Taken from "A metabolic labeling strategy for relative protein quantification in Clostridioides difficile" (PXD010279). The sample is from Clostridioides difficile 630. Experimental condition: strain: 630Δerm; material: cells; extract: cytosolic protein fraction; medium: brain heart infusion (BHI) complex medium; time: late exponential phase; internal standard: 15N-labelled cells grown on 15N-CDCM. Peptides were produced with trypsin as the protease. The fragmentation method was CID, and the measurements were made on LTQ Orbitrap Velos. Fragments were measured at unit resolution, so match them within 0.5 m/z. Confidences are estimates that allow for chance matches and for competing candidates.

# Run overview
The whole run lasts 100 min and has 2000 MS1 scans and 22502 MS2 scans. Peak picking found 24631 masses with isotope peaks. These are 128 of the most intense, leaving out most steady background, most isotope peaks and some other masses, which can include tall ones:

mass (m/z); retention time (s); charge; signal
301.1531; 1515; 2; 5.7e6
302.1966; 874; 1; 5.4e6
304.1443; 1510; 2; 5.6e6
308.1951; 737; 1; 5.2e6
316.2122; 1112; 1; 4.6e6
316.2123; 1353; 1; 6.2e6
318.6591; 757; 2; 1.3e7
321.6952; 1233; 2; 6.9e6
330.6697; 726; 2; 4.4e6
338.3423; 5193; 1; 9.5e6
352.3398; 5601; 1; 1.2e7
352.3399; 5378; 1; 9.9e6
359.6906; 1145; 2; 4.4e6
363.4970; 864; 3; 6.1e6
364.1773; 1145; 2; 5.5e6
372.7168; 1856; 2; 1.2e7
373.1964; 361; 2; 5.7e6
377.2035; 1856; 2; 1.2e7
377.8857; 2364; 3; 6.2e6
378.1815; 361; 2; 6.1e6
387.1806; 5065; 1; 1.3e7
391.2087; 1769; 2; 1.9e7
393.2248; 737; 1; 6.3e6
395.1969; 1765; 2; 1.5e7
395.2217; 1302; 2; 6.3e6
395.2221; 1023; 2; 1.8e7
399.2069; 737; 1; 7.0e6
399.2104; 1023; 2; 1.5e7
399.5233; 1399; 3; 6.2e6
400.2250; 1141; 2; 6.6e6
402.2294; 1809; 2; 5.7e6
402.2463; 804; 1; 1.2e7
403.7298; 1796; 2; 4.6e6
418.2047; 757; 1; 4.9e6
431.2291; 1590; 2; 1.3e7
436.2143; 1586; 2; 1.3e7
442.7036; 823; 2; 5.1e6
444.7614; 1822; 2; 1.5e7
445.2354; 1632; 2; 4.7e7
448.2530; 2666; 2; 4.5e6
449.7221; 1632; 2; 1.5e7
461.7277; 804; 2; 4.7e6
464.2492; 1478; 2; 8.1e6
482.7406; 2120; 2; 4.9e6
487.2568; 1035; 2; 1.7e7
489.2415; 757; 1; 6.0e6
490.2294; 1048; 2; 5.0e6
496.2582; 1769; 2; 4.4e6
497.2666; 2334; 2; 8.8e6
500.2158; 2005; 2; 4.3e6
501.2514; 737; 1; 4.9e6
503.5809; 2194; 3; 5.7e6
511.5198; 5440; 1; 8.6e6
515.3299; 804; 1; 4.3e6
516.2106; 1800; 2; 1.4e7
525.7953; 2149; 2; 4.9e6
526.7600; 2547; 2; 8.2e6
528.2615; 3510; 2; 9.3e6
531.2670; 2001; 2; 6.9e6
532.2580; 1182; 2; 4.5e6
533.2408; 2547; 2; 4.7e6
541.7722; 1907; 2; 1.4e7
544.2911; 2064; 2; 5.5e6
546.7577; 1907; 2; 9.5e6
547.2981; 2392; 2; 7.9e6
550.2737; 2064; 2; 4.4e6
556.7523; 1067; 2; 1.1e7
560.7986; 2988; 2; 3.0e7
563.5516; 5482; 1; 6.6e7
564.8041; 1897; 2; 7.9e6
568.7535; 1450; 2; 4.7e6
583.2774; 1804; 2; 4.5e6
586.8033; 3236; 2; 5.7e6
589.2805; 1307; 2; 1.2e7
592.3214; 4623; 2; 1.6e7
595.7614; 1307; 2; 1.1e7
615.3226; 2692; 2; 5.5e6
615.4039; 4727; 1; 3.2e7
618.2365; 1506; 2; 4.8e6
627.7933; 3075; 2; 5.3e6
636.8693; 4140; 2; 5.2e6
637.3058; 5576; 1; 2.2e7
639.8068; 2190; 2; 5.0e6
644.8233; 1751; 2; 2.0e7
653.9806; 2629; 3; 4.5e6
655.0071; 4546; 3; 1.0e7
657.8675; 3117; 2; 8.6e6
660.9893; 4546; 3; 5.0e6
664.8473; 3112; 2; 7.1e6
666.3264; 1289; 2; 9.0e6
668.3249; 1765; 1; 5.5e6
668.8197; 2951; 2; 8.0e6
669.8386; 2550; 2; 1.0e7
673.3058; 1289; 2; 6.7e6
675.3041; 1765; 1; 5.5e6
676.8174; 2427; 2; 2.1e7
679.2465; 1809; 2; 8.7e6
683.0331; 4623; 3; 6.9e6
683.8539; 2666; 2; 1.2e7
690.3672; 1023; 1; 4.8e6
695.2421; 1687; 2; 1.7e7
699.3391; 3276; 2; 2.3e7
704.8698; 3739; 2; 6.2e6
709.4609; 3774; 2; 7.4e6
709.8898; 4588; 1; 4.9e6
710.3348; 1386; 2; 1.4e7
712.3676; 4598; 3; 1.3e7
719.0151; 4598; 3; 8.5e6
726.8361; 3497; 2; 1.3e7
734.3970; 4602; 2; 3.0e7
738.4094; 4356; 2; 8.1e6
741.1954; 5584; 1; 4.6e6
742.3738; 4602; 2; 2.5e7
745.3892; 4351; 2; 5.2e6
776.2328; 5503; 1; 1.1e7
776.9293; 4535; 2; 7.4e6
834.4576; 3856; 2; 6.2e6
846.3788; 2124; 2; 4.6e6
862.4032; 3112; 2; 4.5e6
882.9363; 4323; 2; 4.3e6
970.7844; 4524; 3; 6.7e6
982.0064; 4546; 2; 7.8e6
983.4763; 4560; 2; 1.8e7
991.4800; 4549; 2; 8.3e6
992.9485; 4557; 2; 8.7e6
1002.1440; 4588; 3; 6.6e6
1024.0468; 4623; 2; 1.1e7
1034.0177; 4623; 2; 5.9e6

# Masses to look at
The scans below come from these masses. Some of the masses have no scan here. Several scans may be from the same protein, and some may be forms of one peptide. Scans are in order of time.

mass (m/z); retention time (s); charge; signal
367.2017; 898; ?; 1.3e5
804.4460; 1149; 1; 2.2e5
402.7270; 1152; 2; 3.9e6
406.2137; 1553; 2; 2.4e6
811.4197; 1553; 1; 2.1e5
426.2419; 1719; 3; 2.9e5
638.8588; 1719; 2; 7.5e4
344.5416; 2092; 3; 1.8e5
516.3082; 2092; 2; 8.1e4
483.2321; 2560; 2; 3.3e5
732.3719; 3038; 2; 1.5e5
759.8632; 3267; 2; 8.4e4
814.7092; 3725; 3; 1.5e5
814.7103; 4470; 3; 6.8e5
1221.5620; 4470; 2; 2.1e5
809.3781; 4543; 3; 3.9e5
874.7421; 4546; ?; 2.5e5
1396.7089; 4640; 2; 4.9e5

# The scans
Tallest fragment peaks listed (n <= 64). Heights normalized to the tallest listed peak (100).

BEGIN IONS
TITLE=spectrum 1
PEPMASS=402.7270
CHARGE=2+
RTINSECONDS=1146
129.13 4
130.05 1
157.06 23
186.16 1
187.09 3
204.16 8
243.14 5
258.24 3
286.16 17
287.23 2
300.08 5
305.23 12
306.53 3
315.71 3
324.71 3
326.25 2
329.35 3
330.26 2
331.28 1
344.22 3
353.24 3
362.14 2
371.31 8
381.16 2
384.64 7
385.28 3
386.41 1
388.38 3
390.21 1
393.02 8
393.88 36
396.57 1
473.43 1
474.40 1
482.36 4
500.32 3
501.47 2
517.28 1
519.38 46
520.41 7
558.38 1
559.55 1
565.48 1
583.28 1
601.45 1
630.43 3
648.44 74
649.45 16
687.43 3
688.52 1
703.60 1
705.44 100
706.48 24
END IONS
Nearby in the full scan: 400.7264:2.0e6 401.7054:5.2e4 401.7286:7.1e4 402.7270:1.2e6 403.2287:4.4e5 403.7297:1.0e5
Peak annotations:
b2: 157.06
y2-NH3: 187.09
y2: 204.16
a3: 258.24
b3: 286.16
y3: 305.23
y6++: 324.71
y7++: 353.24
a4: 371.31
b4-H2O: 381.16
p-H2O++: 393.88
b5-H2O: 482.36
b5: 500.32
y5: 519.38
y5 isotope: 520.41
y6: 648.44
y6 isotope: 649.45
y7-H2O: 687.43
y7-H2O isotope: 688.52
y7: 705.44
y7 isotope: 706.48
Suggested sequence: VGELTTGK
Match confidence: high
Also possible: none found
Source protein: 30S ribosomal protein S1 (rpsA, Q18AI4)

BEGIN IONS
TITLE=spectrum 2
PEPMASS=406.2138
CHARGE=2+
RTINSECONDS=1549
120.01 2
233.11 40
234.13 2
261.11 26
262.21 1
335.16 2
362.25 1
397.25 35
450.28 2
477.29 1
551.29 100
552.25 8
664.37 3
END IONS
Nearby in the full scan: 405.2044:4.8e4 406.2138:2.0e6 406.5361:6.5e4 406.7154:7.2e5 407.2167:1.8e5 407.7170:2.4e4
Peak annotations:
a2: 233.11
y2: 234.13
b2: 261.11
y3: 335.16
b3: 362.25
p-H2O++: 397.25
b4: 477.29
y5: 551.29
y5 isotope: 552.25
y6: 664.37
Suggested sequence: FITDTSK
Match confidence: high
Also possible: none found
Source protein: 30S ribosomal protein S1 (rpsA, Q18AI4)

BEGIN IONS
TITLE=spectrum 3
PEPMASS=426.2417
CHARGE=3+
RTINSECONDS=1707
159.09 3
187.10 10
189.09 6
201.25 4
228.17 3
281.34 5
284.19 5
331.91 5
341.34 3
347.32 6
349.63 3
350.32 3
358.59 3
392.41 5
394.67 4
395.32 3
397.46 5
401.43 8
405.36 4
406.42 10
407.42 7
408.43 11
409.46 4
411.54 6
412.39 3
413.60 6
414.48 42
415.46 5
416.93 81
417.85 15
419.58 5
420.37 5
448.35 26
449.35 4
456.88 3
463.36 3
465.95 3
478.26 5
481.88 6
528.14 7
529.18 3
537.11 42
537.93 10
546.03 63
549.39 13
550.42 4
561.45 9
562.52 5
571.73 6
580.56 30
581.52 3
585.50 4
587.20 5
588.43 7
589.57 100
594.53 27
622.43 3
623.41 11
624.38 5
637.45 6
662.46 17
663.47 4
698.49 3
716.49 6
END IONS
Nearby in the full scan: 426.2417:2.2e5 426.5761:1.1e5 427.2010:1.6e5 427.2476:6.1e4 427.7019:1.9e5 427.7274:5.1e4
Peak annotations:
b2: 187.10
y3: 347.32
b8-H2O++: 406.42
y4: 448.35
y4 isotope: 449.35
y9++: 481.88
y10-H2O++: 537.11
y10++: 546.03
y5: 561.45
y11-H2O++: 580.56
y11++: 589.57
y6: 662.46
y6 isotope: 663.47
b7: 716.49
Suggested sequence: VSQKDGTITLSK
Match confidence: high
Also possible: none found
Source protein: 30S ribosomal protein S1 (rpsA, Q18AI4)

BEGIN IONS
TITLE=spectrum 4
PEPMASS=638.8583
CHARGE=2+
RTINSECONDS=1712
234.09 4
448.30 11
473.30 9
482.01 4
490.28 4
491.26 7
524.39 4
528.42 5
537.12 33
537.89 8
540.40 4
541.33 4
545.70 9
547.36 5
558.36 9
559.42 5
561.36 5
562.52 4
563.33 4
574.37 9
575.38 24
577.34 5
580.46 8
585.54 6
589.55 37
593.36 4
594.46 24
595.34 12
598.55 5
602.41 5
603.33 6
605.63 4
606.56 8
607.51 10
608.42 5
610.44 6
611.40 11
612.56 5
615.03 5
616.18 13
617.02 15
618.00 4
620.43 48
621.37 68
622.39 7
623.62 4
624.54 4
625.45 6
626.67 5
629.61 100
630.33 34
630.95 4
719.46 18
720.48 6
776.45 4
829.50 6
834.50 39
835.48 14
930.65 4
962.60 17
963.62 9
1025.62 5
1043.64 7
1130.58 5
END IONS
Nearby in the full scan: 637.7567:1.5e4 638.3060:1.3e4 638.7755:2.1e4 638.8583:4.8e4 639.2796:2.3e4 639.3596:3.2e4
Same neutral mass as scan 3, in a different charge state and at about the same time. Shared peaks include scan 3's y4, y5, y9++, y10++ and y11++.
Peak annotations:
y2: 234.09
y4: 448.30
y9++: 482.01
b5-H2O: 540.40
b5-NH3: 541.33
y10++: 545.70
b5: 558.36
y5: 561.36
y11++: 589.55
p-H2O++: 629.61
y7: 719.46
y7 isotope: 720.48
b8: 829.50
y8: 834.50
y8 isotope: 835.48
b9: 930.65
y9: 962.60
y9 isotope: 963.62
b10-H2O: 1025.62
b10: 1043.64
b11: 1130.58
Suggested sequence: VSQKDGTITLSK
Match confidence: high
Also possible: none found
Source protein: 30S ribosomal protein S1 (rpsA, Q18AI4)

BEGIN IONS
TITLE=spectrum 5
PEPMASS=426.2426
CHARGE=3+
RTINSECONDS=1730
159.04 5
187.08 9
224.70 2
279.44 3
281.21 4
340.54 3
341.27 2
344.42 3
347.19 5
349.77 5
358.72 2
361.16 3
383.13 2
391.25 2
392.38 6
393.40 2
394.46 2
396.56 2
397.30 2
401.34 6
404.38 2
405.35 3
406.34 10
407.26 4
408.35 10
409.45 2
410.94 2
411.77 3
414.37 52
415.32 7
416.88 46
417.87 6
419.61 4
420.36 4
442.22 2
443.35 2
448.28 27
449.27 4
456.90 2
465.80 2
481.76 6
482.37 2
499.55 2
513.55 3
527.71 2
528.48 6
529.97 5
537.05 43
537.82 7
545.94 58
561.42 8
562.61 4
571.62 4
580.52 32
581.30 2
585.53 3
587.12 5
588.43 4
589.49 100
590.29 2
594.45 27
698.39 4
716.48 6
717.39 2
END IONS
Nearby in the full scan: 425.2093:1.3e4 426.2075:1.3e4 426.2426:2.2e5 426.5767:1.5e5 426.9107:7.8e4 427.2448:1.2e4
The same precursor as scan 3 and at about the same time. The peaks in common include that scan's b2, y3, y4, y5, y9++, y10++ and y11++.
Peak annotations:
b2: 187.08
y3: 347.19
b8-H2O++: 406.34
y4: 448.28
y4 isotope: 449.27
y9++: 481.76
y10-H2O++: 537.05
y10++: 545.94
y5: 561.42
y11-H2O++: 580.52
y11++: 589.49
Suggested sequence: VSQKDGTITLSK
Match confidence: high
Also possible: none found
Source protein: 30S ribosomal protein S1 (rpsA, Q18AI4)

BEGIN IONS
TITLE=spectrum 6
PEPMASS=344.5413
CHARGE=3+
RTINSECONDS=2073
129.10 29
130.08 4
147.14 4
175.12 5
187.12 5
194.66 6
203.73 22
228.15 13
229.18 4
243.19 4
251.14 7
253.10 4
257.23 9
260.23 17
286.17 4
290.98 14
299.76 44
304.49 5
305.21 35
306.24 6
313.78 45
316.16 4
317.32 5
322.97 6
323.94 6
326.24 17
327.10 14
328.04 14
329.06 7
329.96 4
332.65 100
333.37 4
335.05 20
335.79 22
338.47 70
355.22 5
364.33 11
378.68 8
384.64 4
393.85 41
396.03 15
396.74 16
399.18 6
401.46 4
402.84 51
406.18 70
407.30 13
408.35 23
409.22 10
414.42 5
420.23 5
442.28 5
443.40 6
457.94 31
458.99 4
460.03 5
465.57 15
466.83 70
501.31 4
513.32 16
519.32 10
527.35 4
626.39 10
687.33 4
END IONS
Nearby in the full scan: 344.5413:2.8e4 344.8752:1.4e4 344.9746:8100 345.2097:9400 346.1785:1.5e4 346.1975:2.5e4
Relative to scan 1, this peptide measures about 227.16 Da heavier. The peaks in common include that scan's y3 and y5. Shifted by that mass, divided by the ion's charge: that scan's b3 to 513.32 (b5 here), y7++ to 466.83 (y9++ here).
Peak annotations:
y1-H2O: 129.10
y1: 147.14
y4++: 203.73
b2: 228.15
b5++: 257.23
y5++: 260.23
y3: 305.21
b6++: 313.78
p-H2O+++: 338.47
b7++: 364.33
y8++: 402.84
y4: 406.18
y4 isotope: 407.30
b9++: 443.40
y9++: 466.83
b5: 513.32
y5: 519.32
b6: 626.39
Suggested sequence: VKVGELTTGK
Match confidence: high
Also possible: none found
Source protein: 30S ribosomal protein S1 (rpsA, Q18AI4)

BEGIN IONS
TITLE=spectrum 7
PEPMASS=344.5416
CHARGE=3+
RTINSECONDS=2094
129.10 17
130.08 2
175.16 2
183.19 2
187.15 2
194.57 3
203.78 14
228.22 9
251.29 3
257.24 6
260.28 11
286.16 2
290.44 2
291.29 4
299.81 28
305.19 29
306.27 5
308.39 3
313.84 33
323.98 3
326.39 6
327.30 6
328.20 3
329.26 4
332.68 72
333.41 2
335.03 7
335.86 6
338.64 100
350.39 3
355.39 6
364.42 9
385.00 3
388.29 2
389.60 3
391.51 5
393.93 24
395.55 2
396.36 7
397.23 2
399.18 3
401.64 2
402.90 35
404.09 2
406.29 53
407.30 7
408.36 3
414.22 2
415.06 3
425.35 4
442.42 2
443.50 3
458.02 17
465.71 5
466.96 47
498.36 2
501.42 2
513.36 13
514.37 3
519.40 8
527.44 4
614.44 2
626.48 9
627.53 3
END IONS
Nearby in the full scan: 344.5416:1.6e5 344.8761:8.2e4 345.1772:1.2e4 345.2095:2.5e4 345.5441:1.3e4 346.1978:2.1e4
The same precursor as scan 6 and at about the same time. Shared peaks include scan 6's b7++, y3, y4, y4++, y5, y5++, y8++ and y9++.
Peak annotations:
y1-H2O: 129.10
y4++: 203.78
b2: 228.22
b5++: 257.24
y5++: 260.28
y3: 305.19
b6++: 313.84
p-H2O+++: 338.64
b7++: 364.42
y8-H2O++: 393.93
y8++: 402.90
y4: 406.29
y4 isotope: 407.30
y9-H2O++: 458.02
y9++: 466.96
b5: 513.36
b5 isotope: 514.37
y5: 519.40
b6: 626.48
b6 isotope: 627.53
Suggested sequence: VKVGELTTGK
Match confidence: high
Also possible: none found
Source protein: 30S ribosomal protein S1 (rpsA, Q18AI4)

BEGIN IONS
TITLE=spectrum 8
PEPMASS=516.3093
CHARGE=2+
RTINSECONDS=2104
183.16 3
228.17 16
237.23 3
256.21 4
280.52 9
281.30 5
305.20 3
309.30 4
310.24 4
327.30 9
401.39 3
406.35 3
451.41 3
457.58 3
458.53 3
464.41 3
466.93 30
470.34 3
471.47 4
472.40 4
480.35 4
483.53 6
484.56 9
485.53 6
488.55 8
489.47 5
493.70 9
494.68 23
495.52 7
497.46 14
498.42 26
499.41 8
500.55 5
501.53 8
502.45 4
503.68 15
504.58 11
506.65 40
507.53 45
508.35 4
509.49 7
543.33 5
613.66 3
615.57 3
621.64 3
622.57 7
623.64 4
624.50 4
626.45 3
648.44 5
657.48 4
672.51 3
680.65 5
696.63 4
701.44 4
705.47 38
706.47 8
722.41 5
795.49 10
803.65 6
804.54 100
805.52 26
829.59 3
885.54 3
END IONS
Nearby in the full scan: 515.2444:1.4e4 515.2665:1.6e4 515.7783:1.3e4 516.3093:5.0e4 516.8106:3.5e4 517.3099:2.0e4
The same neutral mass as scan 7, at another charge and at about the same time. Shared peaks include that scan's b2, b6, y3, y4 and y9++.
Peak annotations:
b2: 228.17
y3: 305.20
b3-H2O: 309.30
b3-NH3: 310.24
b3: 327.30
y4: 406.35
y9++: 466.93
p-H2O++: 507.53
b6: 626.45
y6: 648.44
y7: 705.47
y7 isotope: 706.47
y8: 804.54
y8 isotope: 805.52
b9: 885.54
Suggested sequence: VKVGELTTGK
Match confidence: high
Also possible: none found
Source protein: 30S ribosomal protein S1 (rpsA, Q18AI4)

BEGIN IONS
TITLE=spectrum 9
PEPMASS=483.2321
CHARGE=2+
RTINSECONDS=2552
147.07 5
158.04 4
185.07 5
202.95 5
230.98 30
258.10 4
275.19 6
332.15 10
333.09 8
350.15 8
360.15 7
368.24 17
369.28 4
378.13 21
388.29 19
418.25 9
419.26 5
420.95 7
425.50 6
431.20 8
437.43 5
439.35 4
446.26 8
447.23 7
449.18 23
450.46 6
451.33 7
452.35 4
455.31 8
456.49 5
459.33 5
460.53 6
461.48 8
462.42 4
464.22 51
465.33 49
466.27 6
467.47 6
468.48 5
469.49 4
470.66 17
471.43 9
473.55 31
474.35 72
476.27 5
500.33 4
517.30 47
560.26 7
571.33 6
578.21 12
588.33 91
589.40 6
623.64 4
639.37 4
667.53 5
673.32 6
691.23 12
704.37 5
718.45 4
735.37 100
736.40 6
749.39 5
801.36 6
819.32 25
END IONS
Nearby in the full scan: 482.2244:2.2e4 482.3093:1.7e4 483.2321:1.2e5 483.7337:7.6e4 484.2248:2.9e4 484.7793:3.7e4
Peak annotations:
y1: 147.07
b2: 230.98
y2-NH3: 258.10
y2: 275.19
a3: 350.15
b3-H2O: 360.15
y6++: 368.24
b3: 378.13
y3: 388.29
b4-H2O: 431.20
b4: 449.18
p-H2O++: 474.35
y4-NH3: 500.33
y4: 517.30
b5-H2O: 560.26
y5-NH3: 571.33
b5: 578.21
y5: 588.33
y5 isotope: 589.40
b6-H2O: 673.32
b6: 691.23
y6-NH3: 718.45
y6: 735.37
y6 isotope: 736.40
b7-H2O: 801.36
b7: 819.32
Suggested sequence: N(+0.98)DFAELQK
Match confidence: high
Also possible: none found
Source protein: 30S ribosomal protein S1 (rpsA, Q18AI4)

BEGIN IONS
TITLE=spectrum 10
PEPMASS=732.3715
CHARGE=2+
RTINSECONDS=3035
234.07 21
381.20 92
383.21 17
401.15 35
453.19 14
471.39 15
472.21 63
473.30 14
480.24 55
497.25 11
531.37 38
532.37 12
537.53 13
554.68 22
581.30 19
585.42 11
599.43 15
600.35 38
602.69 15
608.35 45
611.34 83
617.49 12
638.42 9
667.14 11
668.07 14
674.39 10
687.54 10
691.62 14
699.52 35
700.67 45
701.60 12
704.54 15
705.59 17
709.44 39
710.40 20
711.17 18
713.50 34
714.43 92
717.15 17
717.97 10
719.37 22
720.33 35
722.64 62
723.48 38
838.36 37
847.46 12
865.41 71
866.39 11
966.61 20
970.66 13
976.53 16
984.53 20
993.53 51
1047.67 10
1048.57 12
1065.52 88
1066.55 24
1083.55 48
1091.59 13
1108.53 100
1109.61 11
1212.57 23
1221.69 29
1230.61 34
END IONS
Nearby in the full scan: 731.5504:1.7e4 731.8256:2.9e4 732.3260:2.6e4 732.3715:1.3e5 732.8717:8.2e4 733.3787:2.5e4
Peak annotations:
y2: 234.07
y3: 381.20
b4-H2O: 453.19
b4: 471.39
y4: 480.24
y8++: 497.25
y9++: 554.68
b5-H2O: 581.30
b5: 599.43
y5: 608.35
y10++: 611.34
y11++: 668.07
y6-H2O: 719.37
b7-H2O: 838.36
y7-H2O: 847.46
y7: 865.41
y7 isotope: 866.39
b8: 984.53
y8: 993.53
b9-H2O: 1065.52
b9: 1083.55
y9: 1108.53
y9 isotope: 1109.61
b10-H2O: 1212.57
y10: 1221.69
b10: 1230.61
Suggested sequence: ELLDQQEQVFSK
Match confidence: high
Also possible: none found
Source protein: 30S ribosomal protein S1 (rpsA, Q18AI4)

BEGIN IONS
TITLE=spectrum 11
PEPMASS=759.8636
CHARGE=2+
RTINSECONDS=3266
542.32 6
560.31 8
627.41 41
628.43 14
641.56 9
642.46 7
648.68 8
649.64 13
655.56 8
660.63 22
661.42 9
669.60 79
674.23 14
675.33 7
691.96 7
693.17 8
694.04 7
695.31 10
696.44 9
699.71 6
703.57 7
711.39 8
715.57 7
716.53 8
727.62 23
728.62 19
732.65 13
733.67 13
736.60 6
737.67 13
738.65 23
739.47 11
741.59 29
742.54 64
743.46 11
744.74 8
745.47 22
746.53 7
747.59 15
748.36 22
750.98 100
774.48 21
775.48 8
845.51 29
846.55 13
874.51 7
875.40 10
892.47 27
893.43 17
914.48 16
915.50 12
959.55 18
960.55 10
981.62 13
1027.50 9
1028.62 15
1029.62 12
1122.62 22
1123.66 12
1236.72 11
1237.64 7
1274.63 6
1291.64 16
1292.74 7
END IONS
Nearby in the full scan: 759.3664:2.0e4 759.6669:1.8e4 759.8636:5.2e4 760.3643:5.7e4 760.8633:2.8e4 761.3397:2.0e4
Peak annotations:
y4-H2O: 542.32
y4: 560.31
b6: 627.41
b6 isotope: 628.43
b12++: 669.60
y5: 674.23
y5 isotope: 675.33
y6: 745.47
p-H2O++: 750.98
b7: 774.48
b7 isotope: 775.48
b8: 845.51
b8 isotope: 846.55
y7-H2O: 874.51
y7-NH3: 875.40
y7: 892.47
y7 isotope: 893.43
b9: 959.55
b9 isotope: 960.55
b10: 1122.62
b10 isotope: 1123.66
b11: 1236.72
b11 isotope: 1237.64
y11-NH3: 1274.63
y11: 1291.64
y11 isotope: 1292.74
Suggested sequence: NIDKGVFANYNTY
Match confidence: high
Also possible: none found
Source protein: 30S ribosomal protein S1 (rpsA, Q18AI4)

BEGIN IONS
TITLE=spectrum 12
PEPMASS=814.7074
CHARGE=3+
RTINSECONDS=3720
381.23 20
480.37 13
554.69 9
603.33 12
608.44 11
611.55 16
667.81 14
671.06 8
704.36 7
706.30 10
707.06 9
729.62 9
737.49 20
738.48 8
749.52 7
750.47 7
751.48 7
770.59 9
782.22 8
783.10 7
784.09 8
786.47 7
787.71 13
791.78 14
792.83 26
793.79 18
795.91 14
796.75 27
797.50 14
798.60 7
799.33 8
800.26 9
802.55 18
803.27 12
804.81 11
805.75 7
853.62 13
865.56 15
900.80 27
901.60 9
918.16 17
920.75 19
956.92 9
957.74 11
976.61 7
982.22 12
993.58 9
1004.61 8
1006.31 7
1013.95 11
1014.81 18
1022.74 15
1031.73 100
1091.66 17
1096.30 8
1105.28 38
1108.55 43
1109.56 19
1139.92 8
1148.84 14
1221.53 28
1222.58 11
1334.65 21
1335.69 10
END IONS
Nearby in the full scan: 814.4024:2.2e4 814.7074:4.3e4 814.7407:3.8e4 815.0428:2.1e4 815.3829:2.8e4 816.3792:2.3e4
Against scan 10, the neutral mass is about 978.37 Da heavier. Shared peaks include scan 10's y3, y4, y5, y7, y8 and y9.
Peak annotations:
y3: 381.23
y4: 480.37
b5: 603.33
y5: 608.44
y10++ or b10++: 611.55
b11++ or y11++: 667.81
b6: 704.36
y6: 737.49
y6 isotope: 738.48
y13++: 796.75
b14++: 853.62
y7: 865.56
b15++: 918.16
y15++: 920.75
y8-NH3: 976.61
b16++: 982.22
y8: 993.58
b17++: 1031.73
b18++: 1105.28
y9: 1108.55
y9 isotope: 1109.56
b19++: 1148.84
b10 or y10: 1221.53
b11 or y11: 1334.65
Suggested sequence: MENDLTM(+15.99)QELLDQQEQVFSK
Match confidence: fairly high
Also possible: M(+15.99)ENDLTMQELLDQQEQVFSK [very low]
Source protein: 30S ribosomal protein S1 (rpsA, Q18AI4)

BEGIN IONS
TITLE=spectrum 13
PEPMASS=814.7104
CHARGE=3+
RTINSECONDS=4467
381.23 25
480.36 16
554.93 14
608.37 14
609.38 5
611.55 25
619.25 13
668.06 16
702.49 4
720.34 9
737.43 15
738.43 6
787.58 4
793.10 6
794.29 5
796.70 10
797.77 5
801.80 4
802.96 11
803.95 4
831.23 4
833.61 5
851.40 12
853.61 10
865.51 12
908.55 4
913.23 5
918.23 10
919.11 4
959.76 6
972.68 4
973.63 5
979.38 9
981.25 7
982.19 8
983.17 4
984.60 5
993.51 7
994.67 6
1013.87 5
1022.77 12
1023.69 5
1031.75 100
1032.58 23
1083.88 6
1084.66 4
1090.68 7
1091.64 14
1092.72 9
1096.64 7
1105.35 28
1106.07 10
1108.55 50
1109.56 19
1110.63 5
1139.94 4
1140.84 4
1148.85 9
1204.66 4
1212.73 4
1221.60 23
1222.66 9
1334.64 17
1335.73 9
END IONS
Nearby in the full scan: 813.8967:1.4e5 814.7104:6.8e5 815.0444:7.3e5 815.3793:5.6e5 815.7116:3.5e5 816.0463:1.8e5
The same precursor as scan 12, but 12 min later. A modification may sit on another residue here, which would move the fragments between the two sites. The peaks in common include that scan's y3, y4, y5, y6, y7, y8, y9 and y13++.
Peak annotations:
y3: 381.23
y4: 480.36
y9++ or b9++: 554.93
y5: 608.37
y5 isotope: 609.38
y10++ or b10++: 611.55
b5: 619.25
y11++ or b11++: 668.06
b6: 720.34
y6: 737.43
y6 isotope: 738.43
y13-H2O++: 787.58
y13++: 796.70
b7: 851.40
b14++: 853.61
y7: 865.51
b15++: 918.23
b8: 979.38
b16++: 982.19
y8: 993.51
b17-H2O++: 1022.77
b17++: 1031.75
b18++: 1105.35
y9: 1108.55
y9 isotope: 1109.56
b19++: 1148.85
y10 or b10: 1221.60
b11 or y11: 1334.64
Suggested sequence: M(+15.99)ENDLTMQELLDQQEQVFSK
Match confidence: fairly high
Also possible: none found
Source protein: 30S ribosomal protein S1 (rpsA, Q18AI4)

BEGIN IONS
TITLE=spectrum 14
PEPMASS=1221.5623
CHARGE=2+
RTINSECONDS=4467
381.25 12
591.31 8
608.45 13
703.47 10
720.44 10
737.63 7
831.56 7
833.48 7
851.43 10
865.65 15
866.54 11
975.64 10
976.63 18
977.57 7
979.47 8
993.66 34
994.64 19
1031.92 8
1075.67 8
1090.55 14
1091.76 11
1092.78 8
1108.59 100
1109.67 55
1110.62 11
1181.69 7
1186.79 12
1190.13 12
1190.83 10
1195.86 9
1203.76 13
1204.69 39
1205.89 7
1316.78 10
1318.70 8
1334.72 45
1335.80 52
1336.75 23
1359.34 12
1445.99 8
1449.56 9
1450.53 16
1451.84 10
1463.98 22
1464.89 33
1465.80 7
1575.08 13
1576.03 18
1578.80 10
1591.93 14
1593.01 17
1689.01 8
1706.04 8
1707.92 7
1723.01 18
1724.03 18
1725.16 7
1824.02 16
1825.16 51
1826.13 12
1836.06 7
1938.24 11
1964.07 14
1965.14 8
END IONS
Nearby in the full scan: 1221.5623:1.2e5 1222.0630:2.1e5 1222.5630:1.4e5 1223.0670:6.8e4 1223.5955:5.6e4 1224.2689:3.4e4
The same neutral mass as scan 13, in a different charge state and at about the same time. The peaks in common include scan 13's b6, b7, b8, y3, y5, y6, y7 and y8.
Peak annotations:
y3: 381.25
a5: 591.31
y5: 608.45
b6-NH3: 703.47
b6: 720.44
y6: 737.63
b7-H2O: 833.48
b7: 851.43
y7: 865.65
y8-H2O: 975.64
y8-NH3: 976.63
y8-NH3 isotope: 977.57
b8: 979.47
y8: 993.66
y8 isotope: 994.64
b9-H2O: 1090.55
b9 or y9: 1108.59
y10-H2O: 1203.76
y10-NH3 or b10-NH3: 1204.69
y11-H2O or b11-H2O: 1316.78
b11 or y11: 1334.72
y12-H2O: 1445.99
y12: 1463.98
y13: 1591.93
y13 isotope: 1593.01
y14: 1723.01
y14 isotope: 1724.03
y15: 1824.02
Suggested sequence: M(+15.99)ENDLTMQELLDQQEQVFSK
Match confidence: high
Also possible: none found
Source protein: 30S ribosomal protein S1 (rpsA, Q18AI4)

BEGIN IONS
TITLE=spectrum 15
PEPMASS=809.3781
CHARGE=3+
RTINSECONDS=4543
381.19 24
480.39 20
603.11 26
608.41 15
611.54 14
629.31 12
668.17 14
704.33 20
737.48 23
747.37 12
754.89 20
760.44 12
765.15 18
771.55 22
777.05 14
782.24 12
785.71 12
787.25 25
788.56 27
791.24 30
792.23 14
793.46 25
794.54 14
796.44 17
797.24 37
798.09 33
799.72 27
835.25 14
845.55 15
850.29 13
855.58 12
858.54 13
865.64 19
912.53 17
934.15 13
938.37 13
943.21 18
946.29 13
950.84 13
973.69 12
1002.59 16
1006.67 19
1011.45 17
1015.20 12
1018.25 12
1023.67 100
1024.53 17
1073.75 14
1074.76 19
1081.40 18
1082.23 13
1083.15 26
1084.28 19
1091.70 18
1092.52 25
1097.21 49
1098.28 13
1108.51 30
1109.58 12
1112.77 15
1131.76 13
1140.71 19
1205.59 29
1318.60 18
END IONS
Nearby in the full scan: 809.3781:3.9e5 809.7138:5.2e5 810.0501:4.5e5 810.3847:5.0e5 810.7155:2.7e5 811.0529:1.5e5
Compared with scan 12, the neutral mass is about 15.99 Da lighter. Shared peaks include scan 12's b6, y3, y4, y5, y6, y7, y9 and y13++. Shifted by that mass, divided by the ion's charge: that scan's b14++ to 845.55, b17++ to 1023.67, b18++ to 1097.21, b19++ to 1140.71, y15++ to 912.53.
Peak annotations:
y3: 381.19
y4: 480.39
y5: 608.41
y10++: 611.54
y11++: 668.17
b6: 704.33
y6: 737.48
y13++: 796.44
b14++: 845.55
y7: 865.64
y15++: 912.53
b17++: 1023.67
b9: 1092.52
b18++: 1097.21
y9: 1108.51
y9 isotope: 1109.58
b19-H2O++: 1131.76
b19++: 1140.71
b10: 1205.59
b11: 1318.60
Suggested sequence: MENDLTMQELLDQQEQVFSK
Match confidence: high
Also possible: none found
Source protein: 30S ribosomal protein S1 (rpsA, Q18AI4)

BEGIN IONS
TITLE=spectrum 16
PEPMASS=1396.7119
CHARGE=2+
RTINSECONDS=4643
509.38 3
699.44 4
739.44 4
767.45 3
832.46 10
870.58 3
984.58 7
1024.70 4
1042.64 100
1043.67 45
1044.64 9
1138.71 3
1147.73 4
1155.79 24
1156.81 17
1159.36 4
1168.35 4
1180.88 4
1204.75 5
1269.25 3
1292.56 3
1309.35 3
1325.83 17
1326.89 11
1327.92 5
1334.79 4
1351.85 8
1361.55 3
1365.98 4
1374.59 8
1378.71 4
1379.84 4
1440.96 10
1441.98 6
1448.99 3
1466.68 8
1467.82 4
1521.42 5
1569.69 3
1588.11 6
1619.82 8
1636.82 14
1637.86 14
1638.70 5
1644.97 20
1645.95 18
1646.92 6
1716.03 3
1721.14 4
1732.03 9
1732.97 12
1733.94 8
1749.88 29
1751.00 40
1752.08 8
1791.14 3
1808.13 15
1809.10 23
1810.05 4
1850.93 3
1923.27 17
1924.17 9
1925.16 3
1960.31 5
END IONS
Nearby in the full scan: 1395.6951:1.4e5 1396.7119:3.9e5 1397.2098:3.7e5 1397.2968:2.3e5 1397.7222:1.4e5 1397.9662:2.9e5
Peak annotations:
b6: 699.44
b7-NH3: 739.44
y7: 832.46
b9: 984.58
y9-H2O: 1024.70
y9: 1042.64
y9 isotope: 1043.67
y10-NH3: 1138.71
b10: 1147.73
y10: 1155.79
y10 isotope: 1156.81
b11: 1204.75
y12: 1325.83
y12 isotope: 1326.89
b12-NH3: 1334.79
b12: 1351.85
y13: 1440.96
y13 isotope: 1441.98
b13: 1466.68
b13 isotope: 1467.82
b15-NH3: 1619.82
b15: 1636.82
b15 isotope: 1637.86
y15: 1644.97
y15 isotope: 1645.95
b16-H2O: 1732.03
b16-NH3: 1732.97
b16-NH3 isotope: 1733.94
b16: 1749.88
b16 isotope: 1751.00
y16-NH3: 1791.14
y16: 1808.13
Suggested sequence: NDEVQLGLDYGFDGIIPISELNIEK as its M+1 isotope
Match confidence: fairly high
Also possible: none found
Source protein: 30S ribosomal protein S1 (rpsA, Q18AI4)

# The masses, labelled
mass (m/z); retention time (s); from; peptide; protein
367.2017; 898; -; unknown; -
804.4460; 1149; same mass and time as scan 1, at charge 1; VGELTTGK; rpsA
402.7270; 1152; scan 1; VGELTTGK; rpsA
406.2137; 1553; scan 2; FITDTSK; rpsA
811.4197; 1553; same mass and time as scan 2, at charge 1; FITDTSK; rpsA
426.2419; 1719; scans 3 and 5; VSQKDGTITLSK; rpsA
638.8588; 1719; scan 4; VSQKDGTITLSK; rpsA
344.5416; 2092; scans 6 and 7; VKVGELTTGK; rpsA
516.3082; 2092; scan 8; VKVGELTTGK; rpsA
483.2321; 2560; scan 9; N(+0.98)DFAELQK; rpsA
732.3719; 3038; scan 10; ELLDQQEQVFSK; rpsA
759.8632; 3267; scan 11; NIDKGVFANYNTY; rpsA
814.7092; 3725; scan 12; MENDLTM(+15.99)QELLDQQEQVFSK (site uncertain); rpsA
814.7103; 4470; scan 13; M(+15.99)ENDLTMQELLDQQEQVFSK; rpsA
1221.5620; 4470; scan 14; M(+15.99)ENDLTMQELLDQQEQVFSK; rpsA
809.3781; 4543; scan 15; MENDLTMQELLDQQEQVFSK; rpsA
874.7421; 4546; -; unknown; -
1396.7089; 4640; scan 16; NDEVQLGLDYGFDGIIPISELNIEK as its M+1 isotope; rpsA

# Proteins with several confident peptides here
- Scans 1, 2, 3, 4, 5, 6, 7, 8, 9, 10, 11, 12, 13, 14, 15 and 16: 9 peptides of 30S ribosomal protein S1 (rpsA, Q18AI4). These scans cover residues 4-33, 39-63, 84-95, 102-109, 124-136 and 149-155 of its 424 residues.